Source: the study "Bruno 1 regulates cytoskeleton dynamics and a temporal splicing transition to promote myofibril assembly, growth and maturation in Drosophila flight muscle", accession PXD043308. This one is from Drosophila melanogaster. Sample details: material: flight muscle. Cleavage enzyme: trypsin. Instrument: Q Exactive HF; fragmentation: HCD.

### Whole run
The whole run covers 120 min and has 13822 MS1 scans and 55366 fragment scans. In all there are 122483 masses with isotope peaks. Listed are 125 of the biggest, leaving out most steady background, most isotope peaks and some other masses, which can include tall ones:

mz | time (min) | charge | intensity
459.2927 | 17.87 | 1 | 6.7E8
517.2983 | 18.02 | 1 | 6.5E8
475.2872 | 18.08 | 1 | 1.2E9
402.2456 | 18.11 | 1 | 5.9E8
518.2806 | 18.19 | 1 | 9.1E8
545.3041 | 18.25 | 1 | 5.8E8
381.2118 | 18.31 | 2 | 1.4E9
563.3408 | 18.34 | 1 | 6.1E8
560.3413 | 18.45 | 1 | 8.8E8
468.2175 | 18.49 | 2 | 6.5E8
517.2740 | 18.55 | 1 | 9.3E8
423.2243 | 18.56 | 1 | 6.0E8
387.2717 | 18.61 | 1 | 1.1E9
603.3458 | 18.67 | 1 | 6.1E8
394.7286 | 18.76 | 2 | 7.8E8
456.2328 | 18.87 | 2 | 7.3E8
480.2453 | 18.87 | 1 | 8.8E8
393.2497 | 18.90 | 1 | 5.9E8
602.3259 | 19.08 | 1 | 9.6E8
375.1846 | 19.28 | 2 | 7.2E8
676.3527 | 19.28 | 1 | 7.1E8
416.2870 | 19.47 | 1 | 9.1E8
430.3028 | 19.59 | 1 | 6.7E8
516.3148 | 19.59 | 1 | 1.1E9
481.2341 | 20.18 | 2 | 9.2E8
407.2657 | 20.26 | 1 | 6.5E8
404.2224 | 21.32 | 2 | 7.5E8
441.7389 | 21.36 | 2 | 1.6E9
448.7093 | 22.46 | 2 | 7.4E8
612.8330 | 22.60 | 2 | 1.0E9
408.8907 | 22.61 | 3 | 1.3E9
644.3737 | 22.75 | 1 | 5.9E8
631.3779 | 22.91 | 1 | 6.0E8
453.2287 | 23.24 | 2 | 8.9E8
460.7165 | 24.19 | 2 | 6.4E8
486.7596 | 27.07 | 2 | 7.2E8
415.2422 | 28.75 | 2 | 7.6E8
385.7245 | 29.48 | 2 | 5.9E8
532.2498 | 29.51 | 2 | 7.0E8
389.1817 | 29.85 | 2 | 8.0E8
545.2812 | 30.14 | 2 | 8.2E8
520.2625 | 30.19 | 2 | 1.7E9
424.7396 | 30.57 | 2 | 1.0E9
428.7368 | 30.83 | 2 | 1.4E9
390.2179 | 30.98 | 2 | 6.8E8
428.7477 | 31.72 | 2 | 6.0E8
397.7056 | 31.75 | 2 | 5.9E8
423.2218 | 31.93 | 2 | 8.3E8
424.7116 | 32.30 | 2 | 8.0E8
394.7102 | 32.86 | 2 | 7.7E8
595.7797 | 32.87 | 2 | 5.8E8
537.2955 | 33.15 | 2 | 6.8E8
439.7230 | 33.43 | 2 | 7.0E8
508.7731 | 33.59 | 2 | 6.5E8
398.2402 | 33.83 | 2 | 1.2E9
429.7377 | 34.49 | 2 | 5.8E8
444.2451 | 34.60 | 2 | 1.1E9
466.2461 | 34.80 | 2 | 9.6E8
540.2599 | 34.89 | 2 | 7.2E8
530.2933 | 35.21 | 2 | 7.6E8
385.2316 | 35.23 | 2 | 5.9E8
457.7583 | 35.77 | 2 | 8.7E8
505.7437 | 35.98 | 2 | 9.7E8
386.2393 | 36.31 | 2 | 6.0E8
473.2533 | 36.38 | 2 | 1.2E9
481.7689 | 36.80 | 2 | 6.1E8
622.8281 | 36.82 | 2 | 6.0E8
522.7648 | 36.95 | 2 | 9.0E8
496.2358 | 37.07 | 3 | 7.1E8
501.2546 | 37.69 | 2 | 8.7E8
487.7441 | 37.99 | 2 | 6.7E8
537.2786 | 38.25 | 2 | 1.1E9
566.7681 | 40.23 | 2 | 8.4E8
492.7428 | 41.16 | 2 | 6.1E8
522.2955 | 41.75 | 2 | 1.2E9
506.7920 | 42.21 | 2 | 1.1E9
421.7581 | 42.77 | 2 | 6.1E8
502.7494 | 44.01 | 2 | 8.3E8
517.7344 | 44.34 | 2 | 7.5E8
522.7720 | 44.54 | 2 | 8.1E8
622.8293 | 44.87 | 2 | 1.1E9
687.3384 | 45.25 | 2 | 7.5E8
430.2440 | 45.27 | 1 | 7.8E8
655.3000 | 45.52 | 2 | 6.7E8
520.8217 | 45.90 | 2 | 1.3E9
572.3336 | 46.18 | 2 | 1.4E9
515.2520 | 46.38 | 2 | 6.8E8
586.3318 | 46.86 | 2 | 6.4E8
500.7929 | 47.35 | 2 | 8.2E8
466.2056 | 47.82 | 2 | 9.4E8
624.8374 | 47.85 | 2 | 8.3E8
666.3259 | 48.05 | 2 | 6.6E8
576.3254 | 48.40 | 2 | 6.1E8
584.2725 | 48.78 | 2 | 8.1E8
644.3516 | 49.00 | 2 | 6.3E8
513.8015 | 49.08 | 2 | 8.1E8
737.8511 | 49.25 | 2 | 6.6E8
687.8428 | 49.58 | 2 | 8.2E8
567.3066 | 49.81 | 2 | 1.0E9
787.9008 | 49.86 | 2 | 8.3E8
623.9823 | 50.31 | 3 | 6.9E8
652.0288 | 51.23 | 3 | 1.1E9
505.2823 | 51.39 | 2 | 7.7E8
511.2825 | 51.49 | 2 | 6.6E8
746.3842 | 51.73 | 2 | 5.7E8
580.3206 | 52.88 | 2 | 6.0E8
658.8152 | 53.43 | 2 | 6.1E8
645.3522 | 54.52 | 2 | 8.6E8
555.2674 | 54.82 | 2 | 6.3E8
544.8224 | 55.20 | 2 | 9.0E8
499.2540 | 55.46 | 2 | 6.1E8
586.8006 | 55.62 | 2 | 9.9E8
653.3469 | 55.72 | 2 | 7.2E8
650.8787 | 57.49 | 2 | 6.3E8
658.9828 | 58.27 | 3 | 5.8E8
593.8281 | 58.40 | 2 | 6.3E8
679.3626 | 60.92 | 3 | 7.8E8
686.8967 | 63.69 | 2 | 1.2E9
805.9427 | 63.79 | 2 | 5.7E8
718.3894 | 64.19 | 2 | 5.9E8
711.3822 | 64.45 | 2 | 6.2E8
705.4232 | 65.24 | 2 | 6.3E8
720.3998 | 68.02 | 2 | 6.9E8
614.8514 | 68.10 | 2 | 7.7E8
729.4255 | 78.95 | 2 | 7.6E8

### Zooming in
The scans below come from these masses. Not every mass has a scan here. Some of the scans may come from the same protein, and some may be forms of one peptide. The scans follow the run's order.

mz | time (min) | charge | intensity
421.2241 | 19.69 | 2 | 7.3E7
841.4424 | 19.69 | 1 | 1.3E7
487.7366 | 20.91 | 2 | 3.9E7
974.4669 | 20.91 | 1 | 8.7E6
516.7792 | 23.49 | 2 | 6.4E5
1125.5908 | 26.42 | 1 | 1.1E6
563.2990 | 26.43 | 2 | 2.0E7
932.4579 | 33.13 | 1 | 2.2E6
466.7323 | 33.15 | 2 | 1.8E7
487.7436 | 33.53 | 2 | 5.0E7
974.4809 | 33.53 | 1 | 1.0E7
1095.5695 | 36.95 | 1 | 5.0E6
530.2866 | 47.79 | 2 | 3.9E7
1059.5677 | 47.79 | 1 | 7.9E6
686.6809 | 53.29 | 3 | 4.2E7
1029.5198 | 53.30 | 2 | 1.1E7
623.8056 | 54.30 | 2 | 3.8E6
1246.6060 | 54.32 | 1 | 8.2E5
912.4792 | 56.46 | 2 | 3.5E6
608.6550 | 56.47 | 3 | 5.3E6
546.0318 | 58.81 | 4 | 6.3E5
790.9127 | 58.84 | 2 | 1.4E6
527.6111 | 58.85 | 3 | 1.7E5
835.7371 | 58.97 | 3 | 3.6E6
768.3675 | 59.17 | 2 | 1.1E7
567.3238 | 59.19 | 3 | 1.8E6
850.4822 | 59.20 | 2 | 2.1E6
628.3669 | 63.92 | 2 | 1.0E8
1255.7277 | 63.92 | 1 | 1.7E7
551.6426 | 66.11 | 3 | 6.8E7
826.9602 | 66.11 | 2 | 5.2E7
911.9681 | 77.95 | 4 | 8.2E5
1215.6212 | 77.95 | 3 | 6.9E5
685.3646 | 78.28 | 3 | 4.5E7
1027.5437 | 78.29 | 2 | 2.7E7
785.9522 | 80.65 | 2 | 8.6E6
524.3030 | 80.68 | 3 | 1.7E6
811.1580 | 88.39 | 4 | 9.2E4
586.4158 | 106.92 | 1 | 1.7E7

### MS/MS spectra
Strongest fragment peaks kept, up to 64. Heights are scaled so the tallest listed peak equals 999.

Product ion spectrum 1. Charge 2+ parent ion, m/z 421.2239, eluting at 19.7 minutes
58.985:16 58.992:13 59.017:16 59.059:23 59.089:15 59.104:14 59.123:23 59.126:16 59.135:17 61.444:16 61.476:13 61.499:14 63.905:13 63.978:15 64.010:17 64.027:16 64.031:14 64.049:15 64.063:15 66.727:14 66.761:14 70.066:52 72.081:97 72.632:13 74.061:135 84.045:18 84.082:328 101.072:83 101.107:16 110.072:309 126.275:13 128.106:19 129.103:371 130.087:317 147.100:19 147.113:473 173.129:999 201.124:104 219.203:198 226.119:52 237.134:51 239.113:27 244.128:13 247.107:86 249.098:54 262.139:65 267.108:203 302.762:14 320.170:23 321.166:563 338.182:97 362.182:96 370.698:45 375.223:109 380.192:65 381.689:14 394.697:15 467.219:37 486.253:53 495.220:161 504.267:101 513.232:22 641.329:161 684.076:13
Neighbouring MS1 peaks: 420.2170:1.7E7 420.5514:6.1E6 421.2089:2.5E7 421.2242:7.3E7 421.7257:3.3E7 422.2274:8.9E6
Assignment: TVHELDK (confidence 99%)
Ion assignments: immonium V (72.081), a1 (74.061), immonium E-18 (84.045), immonium K-17 (84.082), immonium K (101.107), immonium H (110.072), y1-18 (129.103), y1-17 (130.087), y1 (147.113), a2 (173.129), b2 (201.124), internal-VH (237.134), internal-HE-28 (239.113), y2-18 (244.128), internal-HE-18 (249.098), y2 (262.139), internal-HE (267.108), b3-18 (320.170), y5(2+) (321.166), b3 (338.182), internal-HEL-18 (362.182), y6(2+) (370.698), y3 (375.223), internal-HEL (380.192), y4-18 (486.253), internal-HELD (495.220), y4 (504.267), y5 (641.329)

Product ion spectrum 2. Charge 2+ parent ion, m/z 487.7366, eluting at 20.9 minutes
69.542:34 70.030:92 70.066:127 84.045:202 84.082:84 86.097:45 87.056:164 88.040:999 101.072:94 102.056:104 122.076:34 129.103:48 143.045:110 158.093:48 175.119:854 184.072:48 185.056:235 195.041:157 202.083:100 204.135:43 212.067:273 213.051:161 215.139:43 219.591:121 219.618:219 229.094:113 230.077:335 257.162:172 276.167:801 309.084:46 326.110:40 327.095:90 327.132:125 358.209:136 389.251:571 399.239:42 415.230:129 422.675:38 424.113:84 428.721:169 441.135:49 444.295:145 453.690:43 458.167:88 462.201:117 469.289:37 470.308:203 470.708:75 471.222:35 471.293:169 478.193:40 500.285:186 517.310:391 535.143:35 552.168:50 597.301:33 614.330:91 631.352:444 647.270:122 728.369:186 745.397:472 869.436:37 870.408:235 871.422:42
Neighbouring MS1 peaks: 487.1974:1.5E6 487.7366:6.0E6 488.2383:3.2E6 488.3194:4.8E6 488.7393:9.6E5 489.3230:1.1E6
Assignment: DNNNQLTR (confidence 99%)
Ion assignments: immonium Q-17 (84.045), immonium L/I (86.097), immonium N (87.056), a1 (88.040), immonium Q (101.072), y1-17 (158.093), y1 (175.119), a2 (202.083), b2-18 (212.067), b2-17 (213.051), internal-LT (215.139), internal-NN (229.094), b2 (230.077), y2 (276.167), b3-18 (326.110), b3-17 (327.095), y3 (389.251), b4-17 (441.135), b4 (458.167), y4-17 (500.285), y4 (517.310), y5-17 (614.330), y5 (631.352), y6-17 (728.369), y6 (745.397)

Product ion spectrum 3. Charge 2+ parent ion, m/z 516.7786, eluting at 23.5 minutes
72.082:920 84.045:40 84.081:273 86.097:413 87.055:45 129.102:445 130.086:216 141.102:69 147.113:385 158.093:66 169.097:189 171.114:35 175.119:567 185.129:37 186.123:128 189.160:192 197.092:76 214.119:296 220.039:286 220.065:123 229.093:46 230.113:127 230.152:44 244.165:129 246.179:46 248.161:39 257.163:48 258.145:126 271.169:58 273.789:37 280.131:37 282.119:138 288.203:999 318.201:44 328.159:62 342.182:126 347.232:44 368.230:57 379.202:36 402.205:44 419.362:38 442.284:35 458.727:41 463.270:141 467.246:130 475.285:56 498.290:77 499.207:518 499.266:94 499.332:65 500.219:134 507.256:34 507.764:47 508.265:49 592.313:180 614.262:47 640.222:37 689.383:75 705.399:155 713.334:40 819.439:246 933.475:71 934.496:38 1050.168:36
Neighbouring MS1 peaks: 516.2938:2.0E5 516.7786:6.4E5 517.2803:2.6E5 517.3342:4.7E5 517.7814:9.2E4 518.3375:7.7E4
Assignment: VNNLEK(cam)MK (confidence 75%)
Ion assignments: immonium V (72.082), immonium E-18 (84.045), immonium K-17 (84.081), immonium L/I (86.097), immonium N (87.055), y1-18 (129.102), y1-17 (130.086), y1 (147.113), a2 (186.123), b2-17 (197.092), b2 (214.119), b3 (328.159), y7-17(2+) (458.727), y3 (463.270), y7(2+) (467.246), p-17(2+) (508.265), y4 (592.313), y5 (705.399), y6 (819.439), y7 (933.475)

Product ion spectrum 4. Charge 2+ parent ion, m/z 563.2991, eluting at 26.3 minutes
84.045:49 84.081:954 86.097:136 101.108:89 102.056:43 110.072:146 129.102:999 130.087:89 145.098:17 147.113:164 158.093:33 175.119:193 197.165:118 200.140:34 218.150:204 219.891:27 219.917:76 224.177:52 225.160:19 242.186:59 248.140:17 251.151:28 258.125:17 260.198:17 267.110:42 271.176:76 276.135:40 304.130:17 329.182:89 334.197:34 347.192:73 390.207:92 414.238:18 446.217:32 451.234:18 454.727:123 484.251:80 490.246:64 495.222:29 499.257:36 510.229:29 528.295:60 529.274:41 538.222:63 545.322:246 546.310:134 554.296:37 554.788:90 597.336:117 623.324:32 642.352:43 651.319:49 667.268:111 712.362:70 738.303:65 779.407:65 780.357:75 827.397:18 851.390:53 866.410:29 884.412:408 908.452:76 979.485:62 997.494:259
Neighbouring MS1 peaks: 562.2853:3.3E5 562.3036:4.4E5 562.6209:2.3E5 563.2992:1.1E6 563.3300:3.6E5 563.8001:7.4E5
Assignment: KLGDDLHEAK (confidence 99%)
Ion assignments: immonium E-18 (84.045), immonium K-17 (84.081), immonium L/I (86.097), a1 (101.108), immonium E (102.056), immonium H (110.072), y1-18 (129.102), y1-17 (130.087), y1 (147.113), y2-18 (200.140), y2 (218.150), b2-18 (224.177), b2-17 (225.160), b2 (242.186), internal-LH (251.151), internal-HE (267.110), y3-18 (329.182), y3 (347.192), b7(2+) (390.207), b4 (414.238), b8-17(2+) (446.217), internal-LHEA (451.234), b8(2+) (454.727), y4 (484.251), b9(2+) (490.246), internal-DLHE (495.222), y9(2+) (499.257), p-18(2+) (554.296), p-17(2+) (554.788), y5 (597.336), b6 (642.352), y6 (712.362), b7 (779.407), y7 (827.397), y8-18 (866.410), y8 (884.412), b8 (908.452), b9 (979.485), y9 (997.494)

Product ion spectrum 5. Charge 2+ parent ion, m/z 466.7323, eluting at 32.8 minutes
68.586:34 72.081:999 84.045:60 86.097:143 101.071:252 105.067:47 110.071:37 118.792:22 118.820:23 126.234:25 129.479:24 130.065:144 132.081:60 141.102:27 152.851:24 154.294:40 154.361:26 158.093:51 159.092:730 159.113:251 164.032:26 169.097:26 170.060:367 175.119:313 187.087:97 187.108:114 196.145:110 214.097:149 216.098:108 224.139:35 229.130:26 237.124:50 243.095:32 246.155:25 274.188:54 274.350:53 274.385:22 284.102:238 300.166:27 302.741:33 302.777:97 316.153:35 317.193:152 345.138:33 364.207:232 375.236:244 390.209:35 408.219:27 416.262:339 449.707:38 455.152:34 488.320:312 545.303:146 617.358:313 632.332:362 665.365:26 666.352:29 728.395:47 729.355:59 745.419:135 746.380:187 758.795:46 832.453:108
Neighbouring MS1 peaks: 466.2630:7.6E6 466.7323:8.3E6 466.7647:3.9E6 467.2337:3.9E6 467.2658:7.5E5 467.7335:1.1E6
Assignment: WNSEVAAR (confidence 99%)
Ion assignments: immonium V (72.081), immonium E-18 (84.045), y1-17 (158.093), immonium W (159.092), y1 (175.119), y2-17 (229.130), y2 (246.155), b2-17 (284.102), y3-17 (300.166), y3 (317.193), y4 (416.262), y5 (545.303), y6 (632.332), y7-17 (729.355), y7 (746.380)
Probably mixed in: VSQELTVR/2 at m/z 466.26, with b2 (187.108), y2 (274.188), y3 (375.236), y4 (488.320), y5 (617.358), y6 (745.419), y7 (832.453)

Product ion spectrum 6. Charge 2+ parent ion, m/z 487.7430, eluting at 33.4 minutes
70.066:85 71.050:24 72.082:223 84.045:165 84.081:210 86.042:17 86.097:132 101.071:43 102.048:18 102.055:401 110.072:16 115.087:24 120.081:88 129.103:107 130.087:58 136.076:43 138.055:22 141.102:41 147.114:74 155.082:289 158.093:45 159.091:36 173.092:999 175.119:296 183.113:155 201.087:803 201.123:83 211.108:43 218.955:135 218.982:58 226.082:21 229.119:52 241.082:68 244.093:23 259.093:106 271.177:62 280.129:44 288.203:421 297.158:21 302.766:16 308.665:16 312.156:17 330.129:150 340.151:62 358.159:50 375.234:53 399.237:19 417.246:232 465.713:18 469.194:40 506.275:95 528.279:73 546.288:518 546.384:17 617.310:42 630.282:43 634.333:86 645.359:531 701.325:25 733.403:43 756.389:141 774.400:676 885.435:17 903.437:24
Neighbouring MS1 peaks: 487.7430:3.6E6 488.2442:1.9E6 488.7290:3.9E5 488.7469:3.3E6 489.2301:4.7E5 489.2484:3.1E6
Assignment: AEEVEEIR (confidence 99%)
Ion assignments: immonium V (72.082), immonium E-18 (84.045), immonium L/I (86.097), immonium E (102.055), y1-17 (158.093), a2 (173.092), y1 (175.119), b2 (201.087), internal-EV-28 (201.123), internal-EV-18 (211.108), internal-EV (229.119), internal-EE-18 (241.082), internal-EE (259.093), y2-17 (271.177), y2 (288.203), b3 (330.129), internal-EEV-18 (340.151), internal-EEV (358.159), y3-18 (399.237), y3 (417.246), y4-18 (528.279), y4 (546.288), y5 (645.359), y6-18 (756.389), y6 (774.400), y7-18 (885.435), y7 (903.437)

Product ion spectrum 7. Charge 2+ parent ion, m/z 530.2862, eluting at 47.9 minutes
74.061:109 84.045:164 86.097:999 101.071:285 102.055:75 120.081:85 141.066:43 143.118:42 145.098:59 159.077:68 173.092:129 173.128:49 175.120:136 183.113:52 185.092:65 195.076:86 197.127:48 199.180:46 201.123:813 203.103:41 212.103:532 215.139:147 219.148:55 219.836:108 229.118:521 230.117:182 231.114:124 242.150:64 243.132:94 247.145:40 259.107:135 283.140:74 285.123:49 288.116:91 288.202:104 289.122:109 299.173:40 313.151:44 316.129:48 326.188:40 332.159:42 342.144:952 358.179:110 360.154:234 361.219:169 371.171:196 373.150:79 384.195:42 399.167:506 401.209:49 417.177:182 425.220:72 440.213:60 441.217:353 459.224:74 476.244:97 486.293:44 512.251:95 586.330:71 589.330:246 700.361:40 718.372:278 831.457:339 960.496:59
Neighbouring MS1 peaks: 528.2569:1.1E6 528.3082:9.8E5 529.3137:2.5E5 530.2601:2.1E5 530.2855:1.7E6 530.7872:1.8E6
Assignment: VEIELDSVR (confidence 99%)
Ion assignments: immonium E-18 (84.045), immonium L/I (86.097), immonium E (102.055), y1 (175.120), a2 (201.123), b2 (229.118), y3 (361.219), y4 (476.244), y5 (589.330), y6-18 (700.361), y6 (718.372), y7 (831.457), y8 (960.496)

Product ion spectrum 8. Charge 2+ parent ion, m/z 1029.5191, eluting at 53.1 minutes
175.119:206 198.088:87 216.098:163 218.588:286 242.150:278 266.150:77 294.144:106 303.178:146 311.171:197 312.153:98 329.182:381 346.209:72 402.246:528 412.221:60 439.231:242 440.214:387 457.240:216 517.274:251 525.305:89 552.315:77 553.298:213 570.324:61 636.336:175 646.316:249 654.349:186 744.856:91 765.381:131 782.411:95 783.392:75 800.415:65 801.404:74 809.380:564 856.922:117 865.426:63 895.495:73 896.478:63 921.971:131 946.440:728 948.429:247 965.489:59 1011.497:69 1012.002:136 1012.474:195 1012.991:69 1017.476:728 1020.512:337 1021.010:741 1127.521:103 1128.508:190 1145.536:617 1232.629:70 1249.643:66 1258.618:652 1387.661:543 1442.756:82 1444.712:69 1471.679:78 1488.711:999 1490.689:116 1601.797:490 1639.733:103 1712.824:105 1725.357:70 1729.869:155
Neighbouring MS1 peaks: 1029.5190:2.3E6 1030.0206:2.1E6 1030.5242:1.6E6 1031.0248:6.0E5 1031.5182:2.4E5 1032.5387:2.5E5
Assignment: QSLQLTELQAHYEDVQR (confidence 99%)
Ion assignments: y1 (175.119), b2-18 (198.088), b2 (216.098), internal-LQ (242.150), y2 (303.178), b3-18 (311.171), b3-17 (312.153), b3 (329.182), y3 (402.246), b4-18 (439.231), b4-17 (440.214), b4 (457.240), y4 (517.274), b5-18 (552.315), b5-17 (553.298), b5 (570.324), y5 (646.316), b6-17 (654.349), y12(2+) (744.856), b7-18 (782.411), b7-17 (783.392), b7 (800.415), y13(2+) (801.404), y6 (809.380), y14-17(2+) (856.922), y14(2+) (865.426), b8-18 (895.495), b8-17 (896.478), y15(2+) (921.971), y7 (946.440), y16(2+) (965.489), y8 (1017.476), p-18(2+) (1020.512), p-17(2+) (1021.010), y9-18 (1127.521), y9-17 (1128.508), y9 (1145.536), b11-17 (1232.629), y10 (1258.618), y11 (1387.661), y12-17 (1471.679), y12 (1488.711), y13 (1601.797), y14-17 (1712.824)

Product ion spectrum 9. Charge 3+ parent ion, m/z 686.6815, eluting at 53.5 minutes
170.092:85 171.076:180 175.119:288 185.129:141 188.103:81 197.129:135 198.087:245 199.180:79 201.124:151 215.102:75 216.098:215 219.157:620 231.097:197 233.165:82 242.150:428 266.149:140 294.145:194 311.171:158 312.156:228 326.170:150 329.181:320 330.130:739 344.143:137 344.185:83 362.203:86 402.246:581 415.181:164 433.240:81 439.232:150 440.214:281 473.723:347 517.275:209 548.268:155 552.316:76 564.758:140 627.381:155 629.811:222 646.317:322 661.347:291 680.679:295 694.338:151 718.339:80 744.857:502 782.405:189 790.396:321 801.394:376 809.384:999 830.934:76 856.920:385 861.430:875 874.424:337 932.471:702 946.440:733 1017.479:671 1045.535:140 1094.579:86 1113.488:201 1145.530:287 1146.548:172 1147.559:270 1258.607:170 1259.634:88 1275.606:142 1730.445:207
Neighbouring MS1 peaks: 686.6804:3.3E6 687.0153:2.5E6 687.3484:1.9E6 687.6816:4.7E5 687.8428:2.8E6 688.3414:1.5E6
The same neutral mass as scan 8, in a different charge state and at about the same time. The peaks in common include that scan's y5, y6, y7, y8, y9, y10, y12(2+) and y13(2+).
Assignment: QSLQLTELQAHYEDVQR (confidence 99%)
Ion assignments: y1 (175.119), a2 (188.103), b2-18 (198.087), internal-SL (201.124), internal-DV (215.102), b2 (216.098), internal-TE (231.097), internal-LQ (242.150), b3-18 (311.171), b3-17 (312.156), internal-LTE-18 (326.170), b3 (329.181), internal-EDV (344.143), internal-LTE (344.185), y3 (402.246), b4-18 (439.232), b4-17 (440.214), y7(2+) (473.723), y4 (517.275), b5-18 (552.316), y9-17(2+) (564.758), y10(2+) (629.811), y5 (646.317), p-18(3+) (680.679), y11(2+) (694.338), y12(2+) (744.857), b7-18 (782.405), y13(2+) (801.394), y6 (809.384), y14-17(2+) (856.920), y7 (946.440), y8 (1017.479), b10-18 (1094.579), y9 (1145.530), y10 (1258.607)

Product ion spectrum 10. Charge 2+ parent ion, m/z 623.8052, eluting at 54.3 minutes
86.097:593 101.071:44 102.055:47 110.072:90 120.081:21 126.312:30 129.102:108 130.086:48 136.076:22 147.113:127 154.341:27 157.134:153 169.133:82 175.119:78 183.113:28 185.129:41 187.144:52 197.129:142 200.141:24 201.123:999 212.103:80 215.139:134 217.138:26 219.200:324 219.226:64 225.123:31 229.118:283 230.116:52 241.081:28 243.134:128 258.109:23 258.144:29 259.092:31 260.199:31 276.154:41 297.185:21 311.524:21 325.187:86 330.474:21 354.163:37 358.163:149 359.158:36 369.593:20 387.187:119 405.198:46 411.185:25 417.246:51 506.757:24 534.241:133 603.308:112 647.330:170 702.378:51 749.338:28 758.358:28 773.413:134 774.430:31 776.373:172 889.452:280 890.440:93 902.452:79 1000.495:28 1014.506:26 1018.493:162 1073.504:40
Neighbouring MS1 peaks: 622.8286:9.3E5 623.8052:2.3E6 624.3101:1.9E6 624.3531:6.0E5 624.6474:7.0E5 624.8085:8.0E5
Assignment: DLELELEEEK (confidence 99%)
Ion assignments: immonium L/I (86.097), immonium E (102.055), y1-18 (129.102), y1-17 (130.086), y1 (147.113), a2 (201.123), internal-LE-18 (225.123), b2 (229.118), internal-EE-18 (241.081), internal-LE (243.134), y2-18 (258.144), internal-EE (259.092), y2 (276.154), b3 (358.163), y3-18 (387.187), y3 (405.198), y4 (534.241), y5 (647.330), y6-18 (758.358), y6 (776.373), y7 (889.452), y8 (1018.493)
Probably mixed in: LTQEAVADLER/2 at m/z 622.83, with y1 (175.119), b2 (215.139), y3 (417.246), y5 (603.308), y6 (702.378), y7 (773.413), y8 (902.452)

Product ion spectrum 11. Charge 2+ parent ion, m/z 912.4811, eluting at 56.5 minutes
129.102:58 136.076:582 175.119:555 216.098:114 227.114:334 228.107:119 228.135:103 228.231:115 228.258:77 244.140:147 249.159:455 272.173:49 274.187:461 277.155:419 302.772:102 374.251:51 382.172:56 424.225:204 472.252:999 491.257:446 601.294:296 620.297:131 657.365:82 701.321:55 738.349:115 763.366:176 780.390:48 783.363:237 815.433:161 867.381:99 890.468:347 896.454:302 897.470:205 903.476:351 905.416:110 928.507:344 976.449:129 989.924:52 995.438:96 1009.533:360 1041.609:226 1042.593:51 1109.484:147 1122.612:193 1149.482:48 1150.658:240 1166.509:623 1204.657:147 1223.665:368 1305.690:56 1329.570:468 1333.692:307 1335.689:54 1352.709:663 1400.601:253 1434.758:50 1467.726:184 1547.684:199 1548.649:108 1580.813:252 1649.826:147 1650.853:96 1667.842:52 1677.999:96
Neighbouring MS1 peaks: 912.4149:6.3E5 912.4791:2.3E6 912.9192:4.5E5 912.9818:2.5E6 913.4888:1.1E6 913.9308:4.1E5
Assignment: SRLDETIILYETSQR (confidence 99%)
Ion assignments: immonium Y (136.076), y1 (175.119), internal-SQ (216.098), b2-17 (227.114), b2 (244.140), internal-LY-28 (249.159), internal-LY (277.155), b4 (472.252), y4 (491.257), b5 (601.294), y5 (620.297), y6 (783.363), b7 (815.433), y7 (896.454), p-18(2+) (903.476), b8 (928.507), y8 (1009.533), b9 (1041.609), y9 (1122.612), b10 (1204.657), y10 (1223.665), b11 (1333.692), y11-17 (1335.689), y11 (1352.709), b12 (1434.758), y12 (1467.726), y13 (1580.813), b14 (1649.826)

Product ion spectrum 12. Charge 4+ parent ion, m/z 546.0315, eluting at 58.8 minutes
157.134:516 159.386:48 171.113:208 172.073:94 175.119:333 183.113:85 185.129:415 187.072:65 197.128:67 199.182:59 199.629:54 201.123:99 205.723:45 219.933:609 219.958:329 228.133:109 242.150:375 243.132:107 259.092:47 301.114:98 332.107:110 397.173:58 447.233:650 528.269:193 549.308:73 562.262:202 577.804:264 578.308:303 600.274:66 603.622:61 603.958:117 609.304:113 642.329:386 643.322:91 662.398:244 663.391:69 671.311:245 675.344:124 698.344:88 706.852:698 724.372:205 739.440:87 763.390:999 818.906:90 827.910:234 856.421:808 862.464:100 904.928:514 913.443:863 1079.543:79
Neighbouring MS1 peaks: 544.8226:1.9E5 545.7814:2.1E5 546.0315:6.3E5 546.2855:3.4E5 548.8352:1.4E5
Assignment: LAGLNGELEEVRSHLDSANR with an M+1 precursor (confidence 95%)
Ion assignments: a2 (157.134), internal-GL (171.113), internal-NG (172.073), y1 (175.119), b2 (185.129), internal-GE (187.072), internal-LN (228.133), b3 (242.150), internal-EE (259.092), internal-NGE (301.114), y4 (447.233), y9(2+) (528.269), y5 (562.262), y10(2+) (577.804), y10(2+) M+1 (578.308), y16(3+) (609.304), y11(2+) (642.329), y6 (675.344), y12-17(2+) (698.344), y12(2+) (706.852), y13(2+) (763.390), y14-18(2+) (818.906), y14(2+) (827.910), y15(2+) (856.421), y16-17(2+) (904.928), y16(2+) (913.443)

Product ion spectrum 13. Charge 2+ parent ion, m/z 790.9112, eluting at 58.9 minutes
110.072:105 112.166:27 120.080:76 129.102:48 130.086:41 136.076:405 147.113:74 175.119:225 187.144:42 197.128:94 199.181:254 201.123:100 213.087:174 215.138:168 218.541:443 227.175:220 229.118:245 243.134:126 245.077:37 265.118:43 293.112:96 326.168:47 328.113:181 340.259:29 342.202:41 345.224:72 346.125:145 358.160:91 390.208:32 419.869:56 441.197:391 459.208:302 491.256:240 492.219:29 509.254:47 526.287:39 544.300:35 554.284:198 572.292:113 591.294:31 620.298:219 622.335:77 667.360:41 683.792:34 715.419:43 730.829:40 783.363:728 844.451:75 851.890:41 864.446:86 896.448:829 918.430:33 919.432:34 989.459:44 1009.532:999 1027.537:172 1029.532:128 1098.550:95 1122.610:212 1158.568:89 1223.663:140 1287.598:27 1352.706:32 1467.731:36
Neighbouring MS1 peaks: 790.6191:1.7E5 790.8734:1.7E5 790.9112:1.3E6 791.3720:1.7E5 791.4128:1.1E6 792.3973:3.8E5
Against scan 11, this peptide measures about 243.14 Da lighter. Recurring here: that scan's y5, y6, y7, y8, y9, y10, y11 and y12. Moved by the same mass: that scan's b4 to 229.118 (b2 here), b5 to 358.160 (b3 here), b7 to 572.292 (b5 here).
Assignment: LDETIILYETSQR (confidence 99%)
Ion assignments: immonium Y (136.076), y1 (175.119), internal-TI-28 (187.144), internal-TI-18 (197.128), internal-II-28 (199.181), a2 (201.123), internal-TI (215.138), internal-II (227.175), b2 (229.118), internal-DE (245.077), internal-YE-28 (265.118), internal-YE (293.112), internal-DET-18 (328.113), internal-IIL (340.259), internal-DET (346.125), b3 (358.160), y3 (390.208), b4-18 (441.197), b4 (459.208), y4 (491.256), a5 (544.300), b5-18 (554.284), b5 (572.292), y5 (620.298), b6-18 (667.360), y6 (783.363), y7 (896.448), y8 (1009.532), y9 (1122.610), y10 (1223.663), y11 (1352.706), y12 (1467.731)

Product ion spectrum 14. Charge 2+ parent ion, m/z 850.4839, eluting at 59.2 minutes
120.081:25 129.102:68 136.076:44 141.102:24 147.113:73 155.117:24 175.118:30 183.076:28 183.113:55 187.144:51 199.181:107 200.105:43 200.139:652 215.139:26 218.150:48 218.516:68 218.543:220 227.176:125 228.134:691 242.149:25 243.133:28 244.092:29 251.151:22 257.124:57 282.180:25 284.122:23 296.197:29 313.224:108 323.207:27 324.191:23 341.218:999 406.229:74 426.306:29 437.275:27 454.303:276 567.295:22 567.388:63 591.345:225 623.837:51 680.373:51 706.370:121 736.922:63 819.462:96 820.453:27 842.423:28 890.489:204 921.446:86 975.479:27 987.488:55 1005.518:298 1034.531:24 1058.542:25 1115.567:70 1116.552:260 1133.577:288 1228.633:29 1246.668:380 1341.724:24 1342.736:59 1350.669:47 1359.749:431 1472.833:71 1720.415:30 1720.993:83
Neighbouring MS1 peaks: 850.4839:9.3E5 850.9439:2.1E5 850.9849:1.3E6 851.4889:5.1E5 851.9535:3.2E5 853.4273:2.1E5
Assignment: NLILLQDALDK(cam)STAK (confidence 90%)
Ion assignments: y1-18 (129.102), y1 (147.113), internal-LI-28 (199.181), a2 (200.139), y2 (218.150), internal-LI (227.176), b2 (228.134), internal-LQ (242.149), internal-QD (244.092), a3 (313.224), b3-18 (323.207), b3-17 (324.191), b3 (341.218), y4 (406.229), a4 (426.306), b4-17 (437.275), b4 (454.303), y10(2+) (567.295), b5 (567.388), y5 (591.345), y11(2+) (623.837), y12(2+) (680.373), y6 (706.370), y13(2+) (736.922), y7 (819.462), y8 (890.489), y9 (1005.518), y10-18 (1115.567), y10-17 (1116.552), y10 (1133.577), y11 (1246.668), y12-18 (1341.724), y12-17 (1342.736), y12 (1359.749), y13 (1472.833)

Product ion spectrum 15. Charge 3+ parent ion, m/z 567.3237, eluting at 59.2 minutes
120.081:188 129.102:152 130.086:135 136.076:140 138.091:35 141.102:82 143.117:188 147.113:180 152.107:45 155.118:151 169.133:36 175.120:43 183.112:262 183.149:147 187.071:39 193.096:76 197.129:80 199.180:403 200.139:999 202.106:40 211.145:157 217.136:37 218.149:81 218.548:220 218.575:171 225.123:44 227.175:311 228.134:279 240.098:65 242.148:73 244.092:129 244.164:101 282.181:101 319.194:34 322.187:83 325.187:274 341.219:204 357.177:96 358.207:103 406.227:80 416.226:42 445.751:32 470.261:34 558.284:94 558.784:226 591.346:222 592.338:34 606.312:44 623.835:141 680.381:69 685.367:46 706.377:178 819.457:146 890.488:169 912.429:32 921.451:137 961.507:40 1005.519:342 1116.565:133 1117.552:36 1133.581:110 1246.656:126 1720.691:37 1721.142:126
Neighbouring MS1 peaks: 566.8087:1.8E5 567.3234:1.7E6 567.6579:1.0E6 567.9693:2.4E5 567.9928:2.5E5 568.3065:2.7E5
Same neutral mass as scan 14, in a different charge state and at about the same time. Shared peaks include that scan's y6, y7, y8, y9, y10, y11, y11(2+) and y12(2+).
Assignment: NLILLQDALDK(cam)STAK (confidence 90%)
Ion assignments: y1-18 (129.102), y1-17 (130.086), y1 (147.113), internal-DA (187.071), internal-LI-28 (199.180), a2 (200.139), y2 (218.149), internal-LI (227.175), b2 (228.134), internal-LQ (242.148), internal-QD (244.092), y3 (319.194), b3 (341.219), internal-LQD (357.177), y4 (406.227), y8(2+) (445.751), internal-LLQD (470.261), y10-18(2+) (558.284), y10-17(2+) (558.784), y5 (591.346), y11(2+) (623.835), y12(2+) (680.381), y6 (706.377), y7 (819.457), y8 (890.488), y9 (1005.519), y10-17 (1116.565), y10 (1133.581), y11 (1246.656)

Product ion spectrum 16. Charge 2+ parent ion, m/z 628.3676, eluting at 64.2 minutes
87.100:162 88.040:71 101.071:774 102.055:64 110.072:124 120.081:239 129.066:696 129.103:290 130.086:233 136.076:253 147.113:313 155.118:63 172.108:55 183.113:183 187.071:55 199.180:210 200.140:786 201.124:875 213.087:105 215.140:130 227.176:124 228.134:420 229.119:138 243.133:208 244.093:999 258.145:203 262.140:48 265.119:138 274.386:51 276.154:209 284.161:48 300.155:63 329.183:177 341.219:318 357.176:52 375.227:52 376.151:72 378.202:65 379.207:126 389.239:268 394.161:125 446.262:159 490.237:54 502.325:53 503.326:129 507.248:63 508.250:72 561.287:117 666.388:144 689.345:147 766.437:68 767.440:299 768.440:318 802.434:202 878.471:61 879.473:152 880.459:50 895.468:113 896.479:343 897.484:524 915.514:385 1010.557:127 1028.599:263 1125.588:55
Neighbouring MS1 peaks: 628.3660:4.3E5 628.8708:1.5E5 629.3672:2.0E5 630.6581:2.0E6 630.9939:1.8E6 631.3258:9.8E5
Against scan 15, this peptide measures about 444.23 Da lighter. The peaks in common include that scan's b2, b3 and y1. Shifted by that mass: that scan's y6 to 262.140 (y2 here), y7 to 375.227 (y3 here), y8 to 446.262 (y4 here), y9 to 561.287 (y5 here), y10 to 689.345 (y6 here).
Assignment: NLILLQDALDK (confidence 99%)
Ion assignments: immonium D (88.040), immonium Q (101.071), y1-18 (129.103), y1-17 (130.086), y1 (147.113), a2 (200.140), b2 (228.134), y2 (262.140), internal-DAL (300.155), b3 (341.219), internal-LQD (357.176), y3 (375.227), y4 (446.262), y5 (561.287), y6 (689.345), y7 (802.434), y8 (915.514), y9 (1028.599)

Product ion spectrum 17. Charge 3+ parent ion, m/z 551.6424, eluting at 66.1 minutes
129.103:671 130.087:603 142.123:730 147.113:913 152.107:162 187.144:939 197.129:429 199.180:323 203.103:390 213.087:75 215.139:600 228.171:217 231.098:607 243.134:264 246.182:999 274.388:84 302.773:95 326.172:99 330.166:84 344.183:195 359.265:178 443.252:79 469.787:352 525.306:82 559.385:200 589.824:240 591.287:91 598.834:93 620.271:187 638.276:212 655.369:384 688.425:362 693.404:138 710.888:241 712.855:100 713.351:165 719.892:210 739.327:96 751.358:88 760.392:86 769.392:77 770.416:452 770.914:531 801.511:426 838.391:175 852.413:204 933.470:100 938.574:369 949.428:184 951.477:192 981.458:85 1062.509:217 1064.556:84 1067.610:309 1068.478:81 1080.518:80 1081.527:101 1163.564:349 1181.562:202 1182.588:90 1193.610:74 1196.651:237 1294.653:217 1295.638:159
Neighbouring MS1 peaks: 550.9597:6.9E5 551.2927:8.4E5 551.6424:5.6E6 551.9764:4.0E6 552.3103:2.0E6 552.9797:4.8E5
Assignment: ITELEEHIESLIVK (confidence 99%)
Ion assignments: y1-18 (129.103), y1-17 (130.087), y1 (147.113), a2 (187.144), b2-18 (197.129), internal-TE-28 (203.103), internal-TE-18 (213.087), b2 (215.139), y2-18 (228.171), internal-TE (231.098), internal-EL (243.134), y2 (246.182), b3-18 (326.172), internal-IES (330.166), b3 (344.183), y3 (359.265), internal-IESL (443.252), y8(2+) (469.787), y9-18(2+) (525.306), y5 (559.385), y10-18(2+) (589.824), b10(2+) (591.287), y10(2+) (598.834), y11(2+) (655.369), y6 (688.425), y12-18(2+) (710.888), y12(2+) (719.892), y13(2+) (770.416), y13(2+) M+1 (770.914), y7 (801.511), b7 (852.413), y8 (938.574), y9 (1067.610), b10-18 (1163.564), b10 (1181.562), y10 (1196.651), b11 (1294.653)

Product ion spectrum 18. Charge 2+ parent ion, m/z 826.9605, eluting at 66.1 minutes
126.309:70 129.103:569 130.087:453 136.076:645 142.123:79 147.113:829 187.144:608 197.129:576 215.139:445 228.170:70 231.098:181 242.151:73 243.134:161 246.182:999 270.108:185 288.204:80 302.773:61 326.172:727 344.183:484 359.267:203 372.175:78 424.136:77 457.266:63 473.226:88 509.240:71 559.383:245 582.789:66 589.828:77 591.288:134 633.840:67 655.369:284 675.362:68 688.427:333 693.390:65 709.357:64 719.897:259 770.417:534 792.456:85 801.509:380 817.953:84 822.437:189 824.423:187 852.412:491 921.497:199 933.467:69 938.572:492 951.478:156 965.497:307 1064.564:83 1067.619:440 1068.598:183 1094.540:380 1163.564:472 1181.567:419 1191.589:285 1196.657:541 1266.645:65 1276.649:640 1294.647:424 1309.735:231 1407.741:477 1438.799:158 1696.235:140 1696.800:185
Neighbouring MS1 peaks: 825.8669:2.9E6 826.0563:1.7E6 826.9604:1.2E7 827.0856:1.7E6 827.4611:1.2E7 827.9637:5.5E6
The same neutral mass as scan 17, in a different charge state and at about the same time. The peaks in common include that scan's y6, y7, y8, y9, y10, y11(2+), y12(2+) and y13(2+).
Assignment: ITELEEHIESLIVK (confidence 99%)
Ion assignments: y1-18 (129.103), y1-17 (130.087), y1 (147.113), a2 (187.144), b2-18 (197.129), b2 (215.139), y2-18 (228.170), internal-TE (231.098), internal-EL (243.134), y2 (246.182), b3-18 (326.172), b3 (344.183), y3 (359.267), internal-ELE (372.175), b4 (457.266), internal-TELE (473.226), internal-LEEH (509.240), y5 (559.383), y10-18(2+) (589.828), b10(2+) (591.288), y11(2+) (655.369), y6 (688.427), y12(2+) (719.897), y13(2+) (770.417), y7 (801.509), p-18(2+) (817.953), a7 (824.423), b7 (852.412), y8 (938.572), b8 (965.497), y9 (1067.619), b9 (1094.540), b10-18 (1163.564), b10 (1181.567), y10 (1196.657), b11-18 (1276.649), b11 (1294.647), y11 (1309.735), b12 (1407.741), y12 (1438.799)

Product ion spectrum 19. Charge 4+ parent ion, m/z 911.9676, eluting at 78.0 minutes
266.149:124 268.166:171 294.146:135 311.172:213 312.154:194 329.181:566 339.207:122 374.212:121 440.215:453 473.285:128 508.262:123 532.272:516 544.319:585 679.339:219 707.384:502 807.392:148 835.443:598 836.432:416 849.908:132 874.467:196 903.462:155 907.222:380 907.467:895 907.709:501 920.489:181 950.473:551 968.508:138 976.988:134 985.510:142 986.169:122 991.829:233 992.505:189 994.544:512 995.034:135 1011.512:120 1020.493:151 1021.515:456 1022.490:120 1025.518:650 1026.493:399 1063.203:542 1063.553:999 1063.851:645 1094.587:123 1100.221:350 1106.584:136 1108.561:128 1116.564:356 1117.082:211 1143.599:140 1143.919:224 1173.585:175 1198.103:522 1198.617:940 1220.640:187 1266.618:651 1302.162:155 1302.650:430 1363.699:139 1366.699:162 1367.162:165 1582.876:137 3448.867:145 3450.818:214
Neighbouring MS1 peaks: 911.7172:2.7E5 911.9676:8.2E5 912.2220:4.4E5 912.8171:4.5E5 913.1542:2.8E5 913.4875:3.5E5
Assignment: QSLQLTELQAHYEDVQRQLQATLDQYAVAQR with an M+1 precursor (confidence 95%)
Ion assignments: b3-18 (311.172), b3-17 (312.154), b3 (329.181), y3 (374.212), b4-17 (440.215), y4 (473.285), y9(2+) (532.272), y5 (544.319), y6 (707.384), y7 (835.443), p-18(4+) (907.222), p-17(4+) (907.467), p-17(4+) M+1 (907.709), y8 (950.473), y25(3+) (991.829), y17(2+) (994.544), b17-18(2+) (1011.512), b17(2+) (1020.493), y26(3+) (1025.518), y27(3+) (1063.203), y9 (1063.553), b10-18 (1094.587), y19(2+) (1116.564), y29(3+) (1143.599), y20(2+) (1198.103), y21(2+) (1266.618), y22(2+) (1302.162), y12 (1363.699)

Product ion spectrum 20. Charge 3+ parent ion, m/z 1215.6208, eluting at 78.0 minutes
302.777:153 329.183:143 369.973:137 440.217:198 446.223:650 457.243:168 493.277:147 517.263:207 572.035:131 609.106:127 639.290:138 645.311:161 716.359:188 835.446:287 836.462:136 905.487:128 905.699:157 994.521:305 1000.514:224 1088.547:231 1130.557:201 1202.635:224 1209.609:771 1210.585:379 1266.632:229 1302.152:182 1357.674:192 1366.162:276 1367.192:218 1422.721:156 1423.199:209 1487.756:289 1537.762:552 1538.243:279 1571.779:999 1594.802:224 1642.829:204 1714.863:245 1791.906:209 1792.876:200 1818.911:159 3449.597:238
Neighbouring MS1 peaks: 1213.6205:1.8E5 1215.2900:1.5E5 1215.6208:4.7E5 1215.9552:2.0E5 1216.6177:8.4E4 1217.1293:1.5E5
Assignment: QSLQLTELQAHYEDVQRQLQATLDQYAVAQR with an M+1 precursor (confidence 90%)
Ion assignments: b3 (329.183), b4-17 (440.217), b4 (457.243), y7 (835.446), y17(2+) (994.521), p-17(3+) (1209.609), y21(2+) (1266.632), y22(2+) (1302.152), y23-17(2+) (1357.674), y23(2+) (1366.162), y24(2+) (1422.721), y26(2+) (1537.762), y29(2+) (1714.863)

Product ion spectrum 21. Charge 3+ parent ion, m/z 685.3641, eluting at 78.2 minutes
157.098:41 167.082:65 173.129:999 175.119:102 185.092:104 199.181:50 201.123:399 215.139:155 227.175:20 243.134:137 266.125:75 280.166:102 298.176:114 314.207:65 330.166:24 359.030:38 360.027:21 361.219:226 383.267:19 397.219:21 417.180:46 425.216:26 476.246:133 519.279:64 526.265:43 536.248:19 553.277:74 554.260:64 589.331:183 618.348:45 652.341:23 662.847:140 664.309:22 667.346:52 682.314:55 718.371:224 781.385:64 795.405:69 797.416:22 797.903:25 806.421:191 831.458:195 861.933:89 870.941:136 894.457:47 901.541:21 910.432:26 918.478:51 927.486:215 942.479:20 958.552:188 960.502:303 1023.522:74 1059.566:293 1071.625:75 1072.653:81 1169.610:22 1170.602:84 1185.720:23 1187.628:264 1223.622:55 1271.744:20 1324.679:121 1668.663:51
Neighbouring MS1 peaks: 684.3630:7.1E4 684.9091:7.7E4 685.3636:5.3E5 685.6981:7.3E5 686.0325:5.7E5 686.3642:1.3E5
Relative to scan 7, this peptide measures about 994.51 Da heavier. The peaks in common include that scan's y1, y3, y4, y5, y6, y7 and y8. Shifted by that mass: scan 7's b2 to 1223.622 (b11 here).
Assignment: SLLESSLHQVEIELDSVR (confidence 99%)
Ion assignments: a2 (173.129), y1 (175.119), internal-LL-28 (199.181), b2 (201.123), internal-LE-28 (215.139), internal-LL (227.175), internal-LE (243.134), internal-HQ (266.125), b3 (314.207), internal-LES (330.166), y3 (361.219), internal-SSLH (425.216), y4 (476.246), y5 (589.331), y11(2+) (662.847), y6 (718.371), y14-18(2+) (797.416), y14-17(2+) (797.903), y14(2+) (806.421), y7 (831.458), y15-18(2+) (861.933), y15(2+) (870.941), y16-18(2+) (918.478), y16(2+) (927.486), y8 (960.502), y9 (1059.566), y10-18 (1169.610), y10-17 (1170.602), y10 (1187.628), b11 (1223.622), y11 (1324.679)

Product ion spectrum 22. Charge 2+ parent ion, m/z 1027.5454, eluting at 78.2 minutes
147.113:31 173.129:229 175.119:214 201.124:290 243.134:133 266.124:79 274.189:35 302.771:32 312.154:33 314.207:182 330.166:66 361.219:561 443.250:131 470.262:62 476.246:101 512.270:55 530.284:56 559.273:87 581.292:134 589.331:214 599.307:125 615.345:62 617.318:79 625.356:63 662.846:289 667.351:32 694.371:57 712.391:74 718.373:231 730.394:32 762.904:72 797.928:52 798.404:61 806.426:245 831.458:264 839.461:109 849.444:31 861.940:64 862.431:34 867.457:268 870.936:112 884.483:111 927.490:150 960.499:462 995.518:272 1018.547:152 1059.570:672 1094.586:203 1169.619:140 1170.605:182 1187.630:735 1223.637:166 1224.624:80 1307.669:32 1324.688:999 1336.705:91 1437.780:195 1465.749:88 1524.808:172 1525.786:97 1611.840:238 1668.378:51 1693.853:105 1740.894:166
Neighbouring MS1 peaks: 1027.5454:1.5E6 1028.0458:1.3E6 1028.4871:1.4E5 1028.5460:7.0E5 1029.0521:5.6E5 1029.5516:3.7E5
The same neutral mass as scan 21, at another charge and at about the same time. The peaks in common include that scan's y8, y9, y10, y11, y11(2+), y14(2+), y15(2+) and y16(2+).
Assignment: SLLESSLHQVEIELDSVR (confidence 99%)
Ion assignments: a2 (173.129), y1 (175.119), b2 (201.124), internal-LE (243.134), internal-HQ (266.124), y2 (274.189), internal-LES-18 (312.154), b3 (314.207), internal-LES (330.166), y3 (361.219), b4 (443.250), internal-QVEI (470.262), y4 (476.246), b5-18 (512.270), b5 (530.284), y5 (589.331), b6-18 (599.307), b6 (617.318), y11(2+) (662.846), b7-18 (712.391), y6 (718.373), b7 (730.394), y13(2+) (762.904), y14(2+) (806.426), y7 (831.458), a8 (839.461), b8-18 (849.444), y15-18(2+) (861.940), y15-17(2+) (862.431), b8 (867.457), y15(2+) (870.936), y16(2+) (927.490), y8 (960.499), b9 (995.518), p-18(2+) (1018.547), y9 (1059.570), b10 (1094.586), y10-18 (1169.619), y10-17 (1170.605), y10 (1187.630), b11 (1223.637), y11-17 (1307.669), y11 (1324.688), b12 (1336.705), y12 (1437.780), b13 (1465.749), y13 (1524.808), y14 (1611.840), b15 (1693.853), y15 (1740.894)

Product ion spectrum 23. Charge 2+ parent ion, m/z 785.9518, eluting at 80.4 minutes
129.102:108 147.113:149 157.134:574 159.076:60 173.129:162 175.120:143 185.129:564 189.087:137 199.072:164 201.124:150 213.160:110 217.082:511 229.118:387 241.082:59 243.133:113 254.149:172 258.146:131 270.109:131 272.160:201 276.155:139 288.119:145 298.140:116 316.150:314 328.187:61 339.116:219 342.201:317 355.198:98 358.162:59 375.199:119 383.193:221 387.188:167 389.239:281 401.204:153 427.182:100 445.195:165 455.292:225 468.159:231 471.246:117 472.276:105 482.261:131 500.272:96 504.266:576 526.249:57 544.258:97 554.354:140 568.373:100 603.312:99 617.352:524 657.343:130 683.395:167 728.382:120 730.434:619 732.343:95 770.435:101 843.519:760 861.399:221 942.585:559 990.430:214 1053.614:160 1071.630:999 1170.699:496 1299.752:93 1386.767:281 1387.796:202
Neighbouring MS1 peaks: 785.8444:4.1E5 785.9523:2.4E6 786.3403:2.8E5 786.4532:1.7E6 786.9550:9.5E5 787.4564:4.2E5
Assignment: LASEVEVLIIDLEK (confidence 99%)
Ion assignments: y1-18 (129.102), y1 (147.113), a2 (157.134), internal-AS (159.076), b2 (185.129), internal-SE-28 (189.087), internal-SE-18 (199.072), internal-EV-28 (201.124), internal-VL (213.160), internal-SE (217.082), internal-EV (229.118), internal-LE (243.133), b3-18 (254.149), y2-18 (258.146), internal-ASE-18 (270.109), b3 (272.160), y2 (276.155), internal-ASE (288.119), internal-SEV-18 (298.140), internal-SEV (316.150), internal-VEV (328.187), internal-EVL (342.201), internal-EVE (358.162), b4-18 (383.193), internal-ASEV (387.188), y3 (389.239), b4 (401.204), internal-SEVE (445.195), internal-IDLE (471.246), a5 (472.276), b5-18 (482.261), b5 (500.272), y4 (504.266), y5 (617.352), b7 (728.382), y6 (730.434), y7 (843.519), y8 (942.585), y9-18 (1053.614), y9 (1071.630), y10 (1170.699), y11 (1299.752), y12 (1386.767)

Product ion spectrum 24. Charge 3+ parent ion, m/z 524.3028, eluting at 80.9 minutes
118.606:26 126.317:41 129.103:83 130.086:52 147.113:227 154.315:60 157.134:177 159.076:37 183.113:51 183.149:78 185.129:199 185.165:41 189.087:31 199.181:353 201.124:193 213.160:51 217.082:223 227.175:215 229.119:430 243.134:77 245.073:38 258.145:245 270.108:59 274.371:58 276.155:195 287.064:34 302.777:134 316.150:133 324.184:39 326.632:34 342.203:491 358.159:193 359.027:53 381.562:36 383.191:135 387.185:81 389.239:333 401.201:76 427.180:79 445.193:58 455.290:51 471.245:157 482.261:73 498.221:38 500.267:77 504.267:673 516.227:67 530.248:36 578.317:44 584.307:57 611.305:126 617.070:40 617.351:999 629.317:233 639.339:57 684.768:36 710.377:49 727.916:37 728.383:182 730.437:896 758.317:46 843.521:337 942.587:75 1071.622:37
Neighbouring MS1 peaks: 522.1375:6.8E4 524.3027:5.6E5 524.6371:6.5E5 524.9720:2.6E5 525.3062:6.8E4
The same neutral mass as scan 23, at another charge and at about the same time. Shared peaks include that scan's y2, y3, y4, y5, y6, y7, y8 and y9.
Assignment: LASEVEVLIIDLEK (confidence 99%)
Ion assignments: y1-18 (129.103), y1-17 (130.086), y1 (147.113), a2 (157.134), internal-AS (159.076), b2 (185.129), internal-VL-28 (185.165), internal-SE-28 (189.087), internal-LI-28 (199.181), internal-EV-28 (201.124), internal-VL (213.160), internal-SE (217.082), internal-LI (227.175), internal-EV (229.119), internal-LE (243.134), y2-18 (258.145), y2 (276.155), internal-SEV (316.150), internal-EVL (342.203), internal-EVE (358.159), b4-18 (383.191), internal-ASEV (387.185), y3 (389.239), b4 (401.201), internal-SEVE (445.193), internal-EVLI (455.290), internal-IDLE (471.245), b5-18 (482.261), b5 (500.267), y4 (504.267), b6-18 (611.305), y5 (617.351), b6 (629.317), b7-18 (710.377), b7 (728.383), y6 (730.437), y7 (843.521), y8 (942.587), y9 (1071.622)

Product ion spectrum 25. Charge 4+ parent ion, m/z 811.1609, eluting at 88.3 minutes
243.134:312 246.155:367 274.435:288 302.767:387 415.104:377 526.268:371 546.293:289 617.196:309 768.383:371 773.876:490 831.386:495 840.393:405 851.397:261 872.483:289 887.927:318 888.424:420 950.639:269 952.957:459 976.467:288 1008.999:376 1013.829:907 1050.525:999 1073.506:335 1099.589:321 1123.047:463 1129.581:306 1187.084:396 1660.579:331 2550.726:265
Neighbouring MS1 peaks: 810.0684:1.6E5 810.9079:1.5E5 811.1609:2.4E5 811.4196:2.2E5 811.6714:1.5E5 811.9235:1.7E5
Assignment: SLLESSLHQVEIELDSVRNQLEEESEAR with an M+2 precursor (confidence 90%)
Ion assignments: y2 (246.155), y13(2+) (773.876), y14(2+) (831.386), y15(2+) (887.927), y15(2+) M+1 (888.424), y17(2+) (1008.999), y26(3+) (1013.829), y18(2+) (1073.506), y19(2+) (1123.047), y20(2+) (1187.084)

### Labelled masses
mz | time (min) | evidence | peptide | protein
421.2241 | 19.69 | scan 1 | TVHELDK | Prm
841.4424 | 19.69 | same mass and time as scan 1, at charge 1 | TVHELDK | Prm
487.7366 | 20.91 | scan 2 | DNNNQLTR | Prm
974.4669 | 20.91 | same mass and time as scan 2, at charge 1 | DNNNQLTR | Prm
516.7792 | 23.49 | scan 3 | VNNLEK(cam)MK (uncertain) | Prm, if the peptide is right
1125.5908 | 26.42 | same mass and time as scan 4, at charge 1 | KLGDDLHEAK | Prm
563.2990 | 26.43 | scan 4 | KLGDDLHEAK | Prm
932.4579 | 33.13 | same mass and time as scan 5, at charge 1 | WNSEVAAR | Prm
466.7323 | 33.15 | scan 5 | WNSEVAAR | Prm
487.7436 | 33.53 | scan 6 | AEEVEEIR | Prm
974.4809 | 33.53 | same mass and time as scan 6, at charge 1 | AEEVEEIR | Prm
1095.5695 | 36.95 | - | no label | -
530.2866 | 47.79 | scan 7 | VEIELDSVR | Prm
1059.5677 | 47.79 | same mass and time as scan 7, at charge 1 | VEIELDSVR | Prm
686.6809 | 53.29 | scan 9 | QSLQLTELQAHYEDVQR | Prm
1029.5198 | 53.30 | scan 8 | QSLQLTELQAHYEDVQR | Prm
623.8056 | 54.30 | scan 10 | DLELELEEEK | Prm
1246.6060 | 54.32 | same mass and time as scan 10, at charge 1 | DLELELEEEK | Prm
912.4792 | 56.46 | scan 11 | SRLDETIILYETSQR | Prm
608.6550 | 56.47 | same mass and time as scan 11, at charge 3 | SRLDETIILYETSQR | Prm
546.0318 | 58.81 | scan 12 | LAGLNGELEEVRSHLDSANR with an M+1 precursor | Prm
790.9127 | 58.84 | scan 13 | LDETIILYETSQR | Prm
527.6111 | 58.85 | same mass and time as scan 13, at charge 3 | LDETIILYETSQR | Prm
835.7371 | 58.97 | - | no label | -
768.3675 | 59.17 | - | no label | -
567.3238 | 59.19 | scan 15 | NLILLQDALDK(cam)STAK | Prm
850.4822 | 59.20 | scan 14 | NLILLQDALDK(cam)STAK | Prm
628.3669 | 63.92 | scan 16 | NLILLQDALDK | Prm
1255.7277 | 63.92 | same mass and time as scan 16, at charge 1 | NLILLQDALDK | Prm
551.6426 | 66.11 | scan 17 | ITELEEHIESLIVK | Prm
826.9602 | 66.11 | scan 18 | ITELEEHIESLIVK | Prm
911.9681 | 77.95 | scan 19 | QSLQLTELQAHYEDVQRQLQATLDQYAVAQR with an M+1 precursor | Prm
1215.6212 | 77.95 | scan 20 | QSLQLTELQAHYEDVQRQLQATLDQYAVAQR with an M+1 precursor | Prm
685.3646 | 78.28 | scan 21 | SLLESSLHQVEIELDSVR | Prm
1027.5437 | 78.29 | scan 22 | SLLESSLHQVEIELDSVR | Prm
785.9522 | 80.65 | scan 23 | LASEVEVLIIDLEK | Prm
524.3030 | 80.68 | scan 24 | LASEVEVLIIDLEK | Prm
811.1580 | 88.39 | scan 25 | SLLESSLHQVEIELDSVRNQLEEESEAR with an M+2 precursor | Prm
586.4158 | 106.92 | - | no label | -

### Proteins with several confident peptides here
- Scans 1, 2, 4, 5, 6, 7, 8, 9, 10, 11, 12, 13, 14, 15, 16, 17, 18, 19, 20, 21, 22, 23, 24 and 25: 18 peptides of Paramyosin, long form (Prm, P35415). These scans cover residues 256-283, 304-319, 326-339, 350-363, 387-401, 413-419, 422-429, 433-442, 576-606, 608-627, 751-760 and 790-804 of its 879 residues. Scan 3 may belong here too.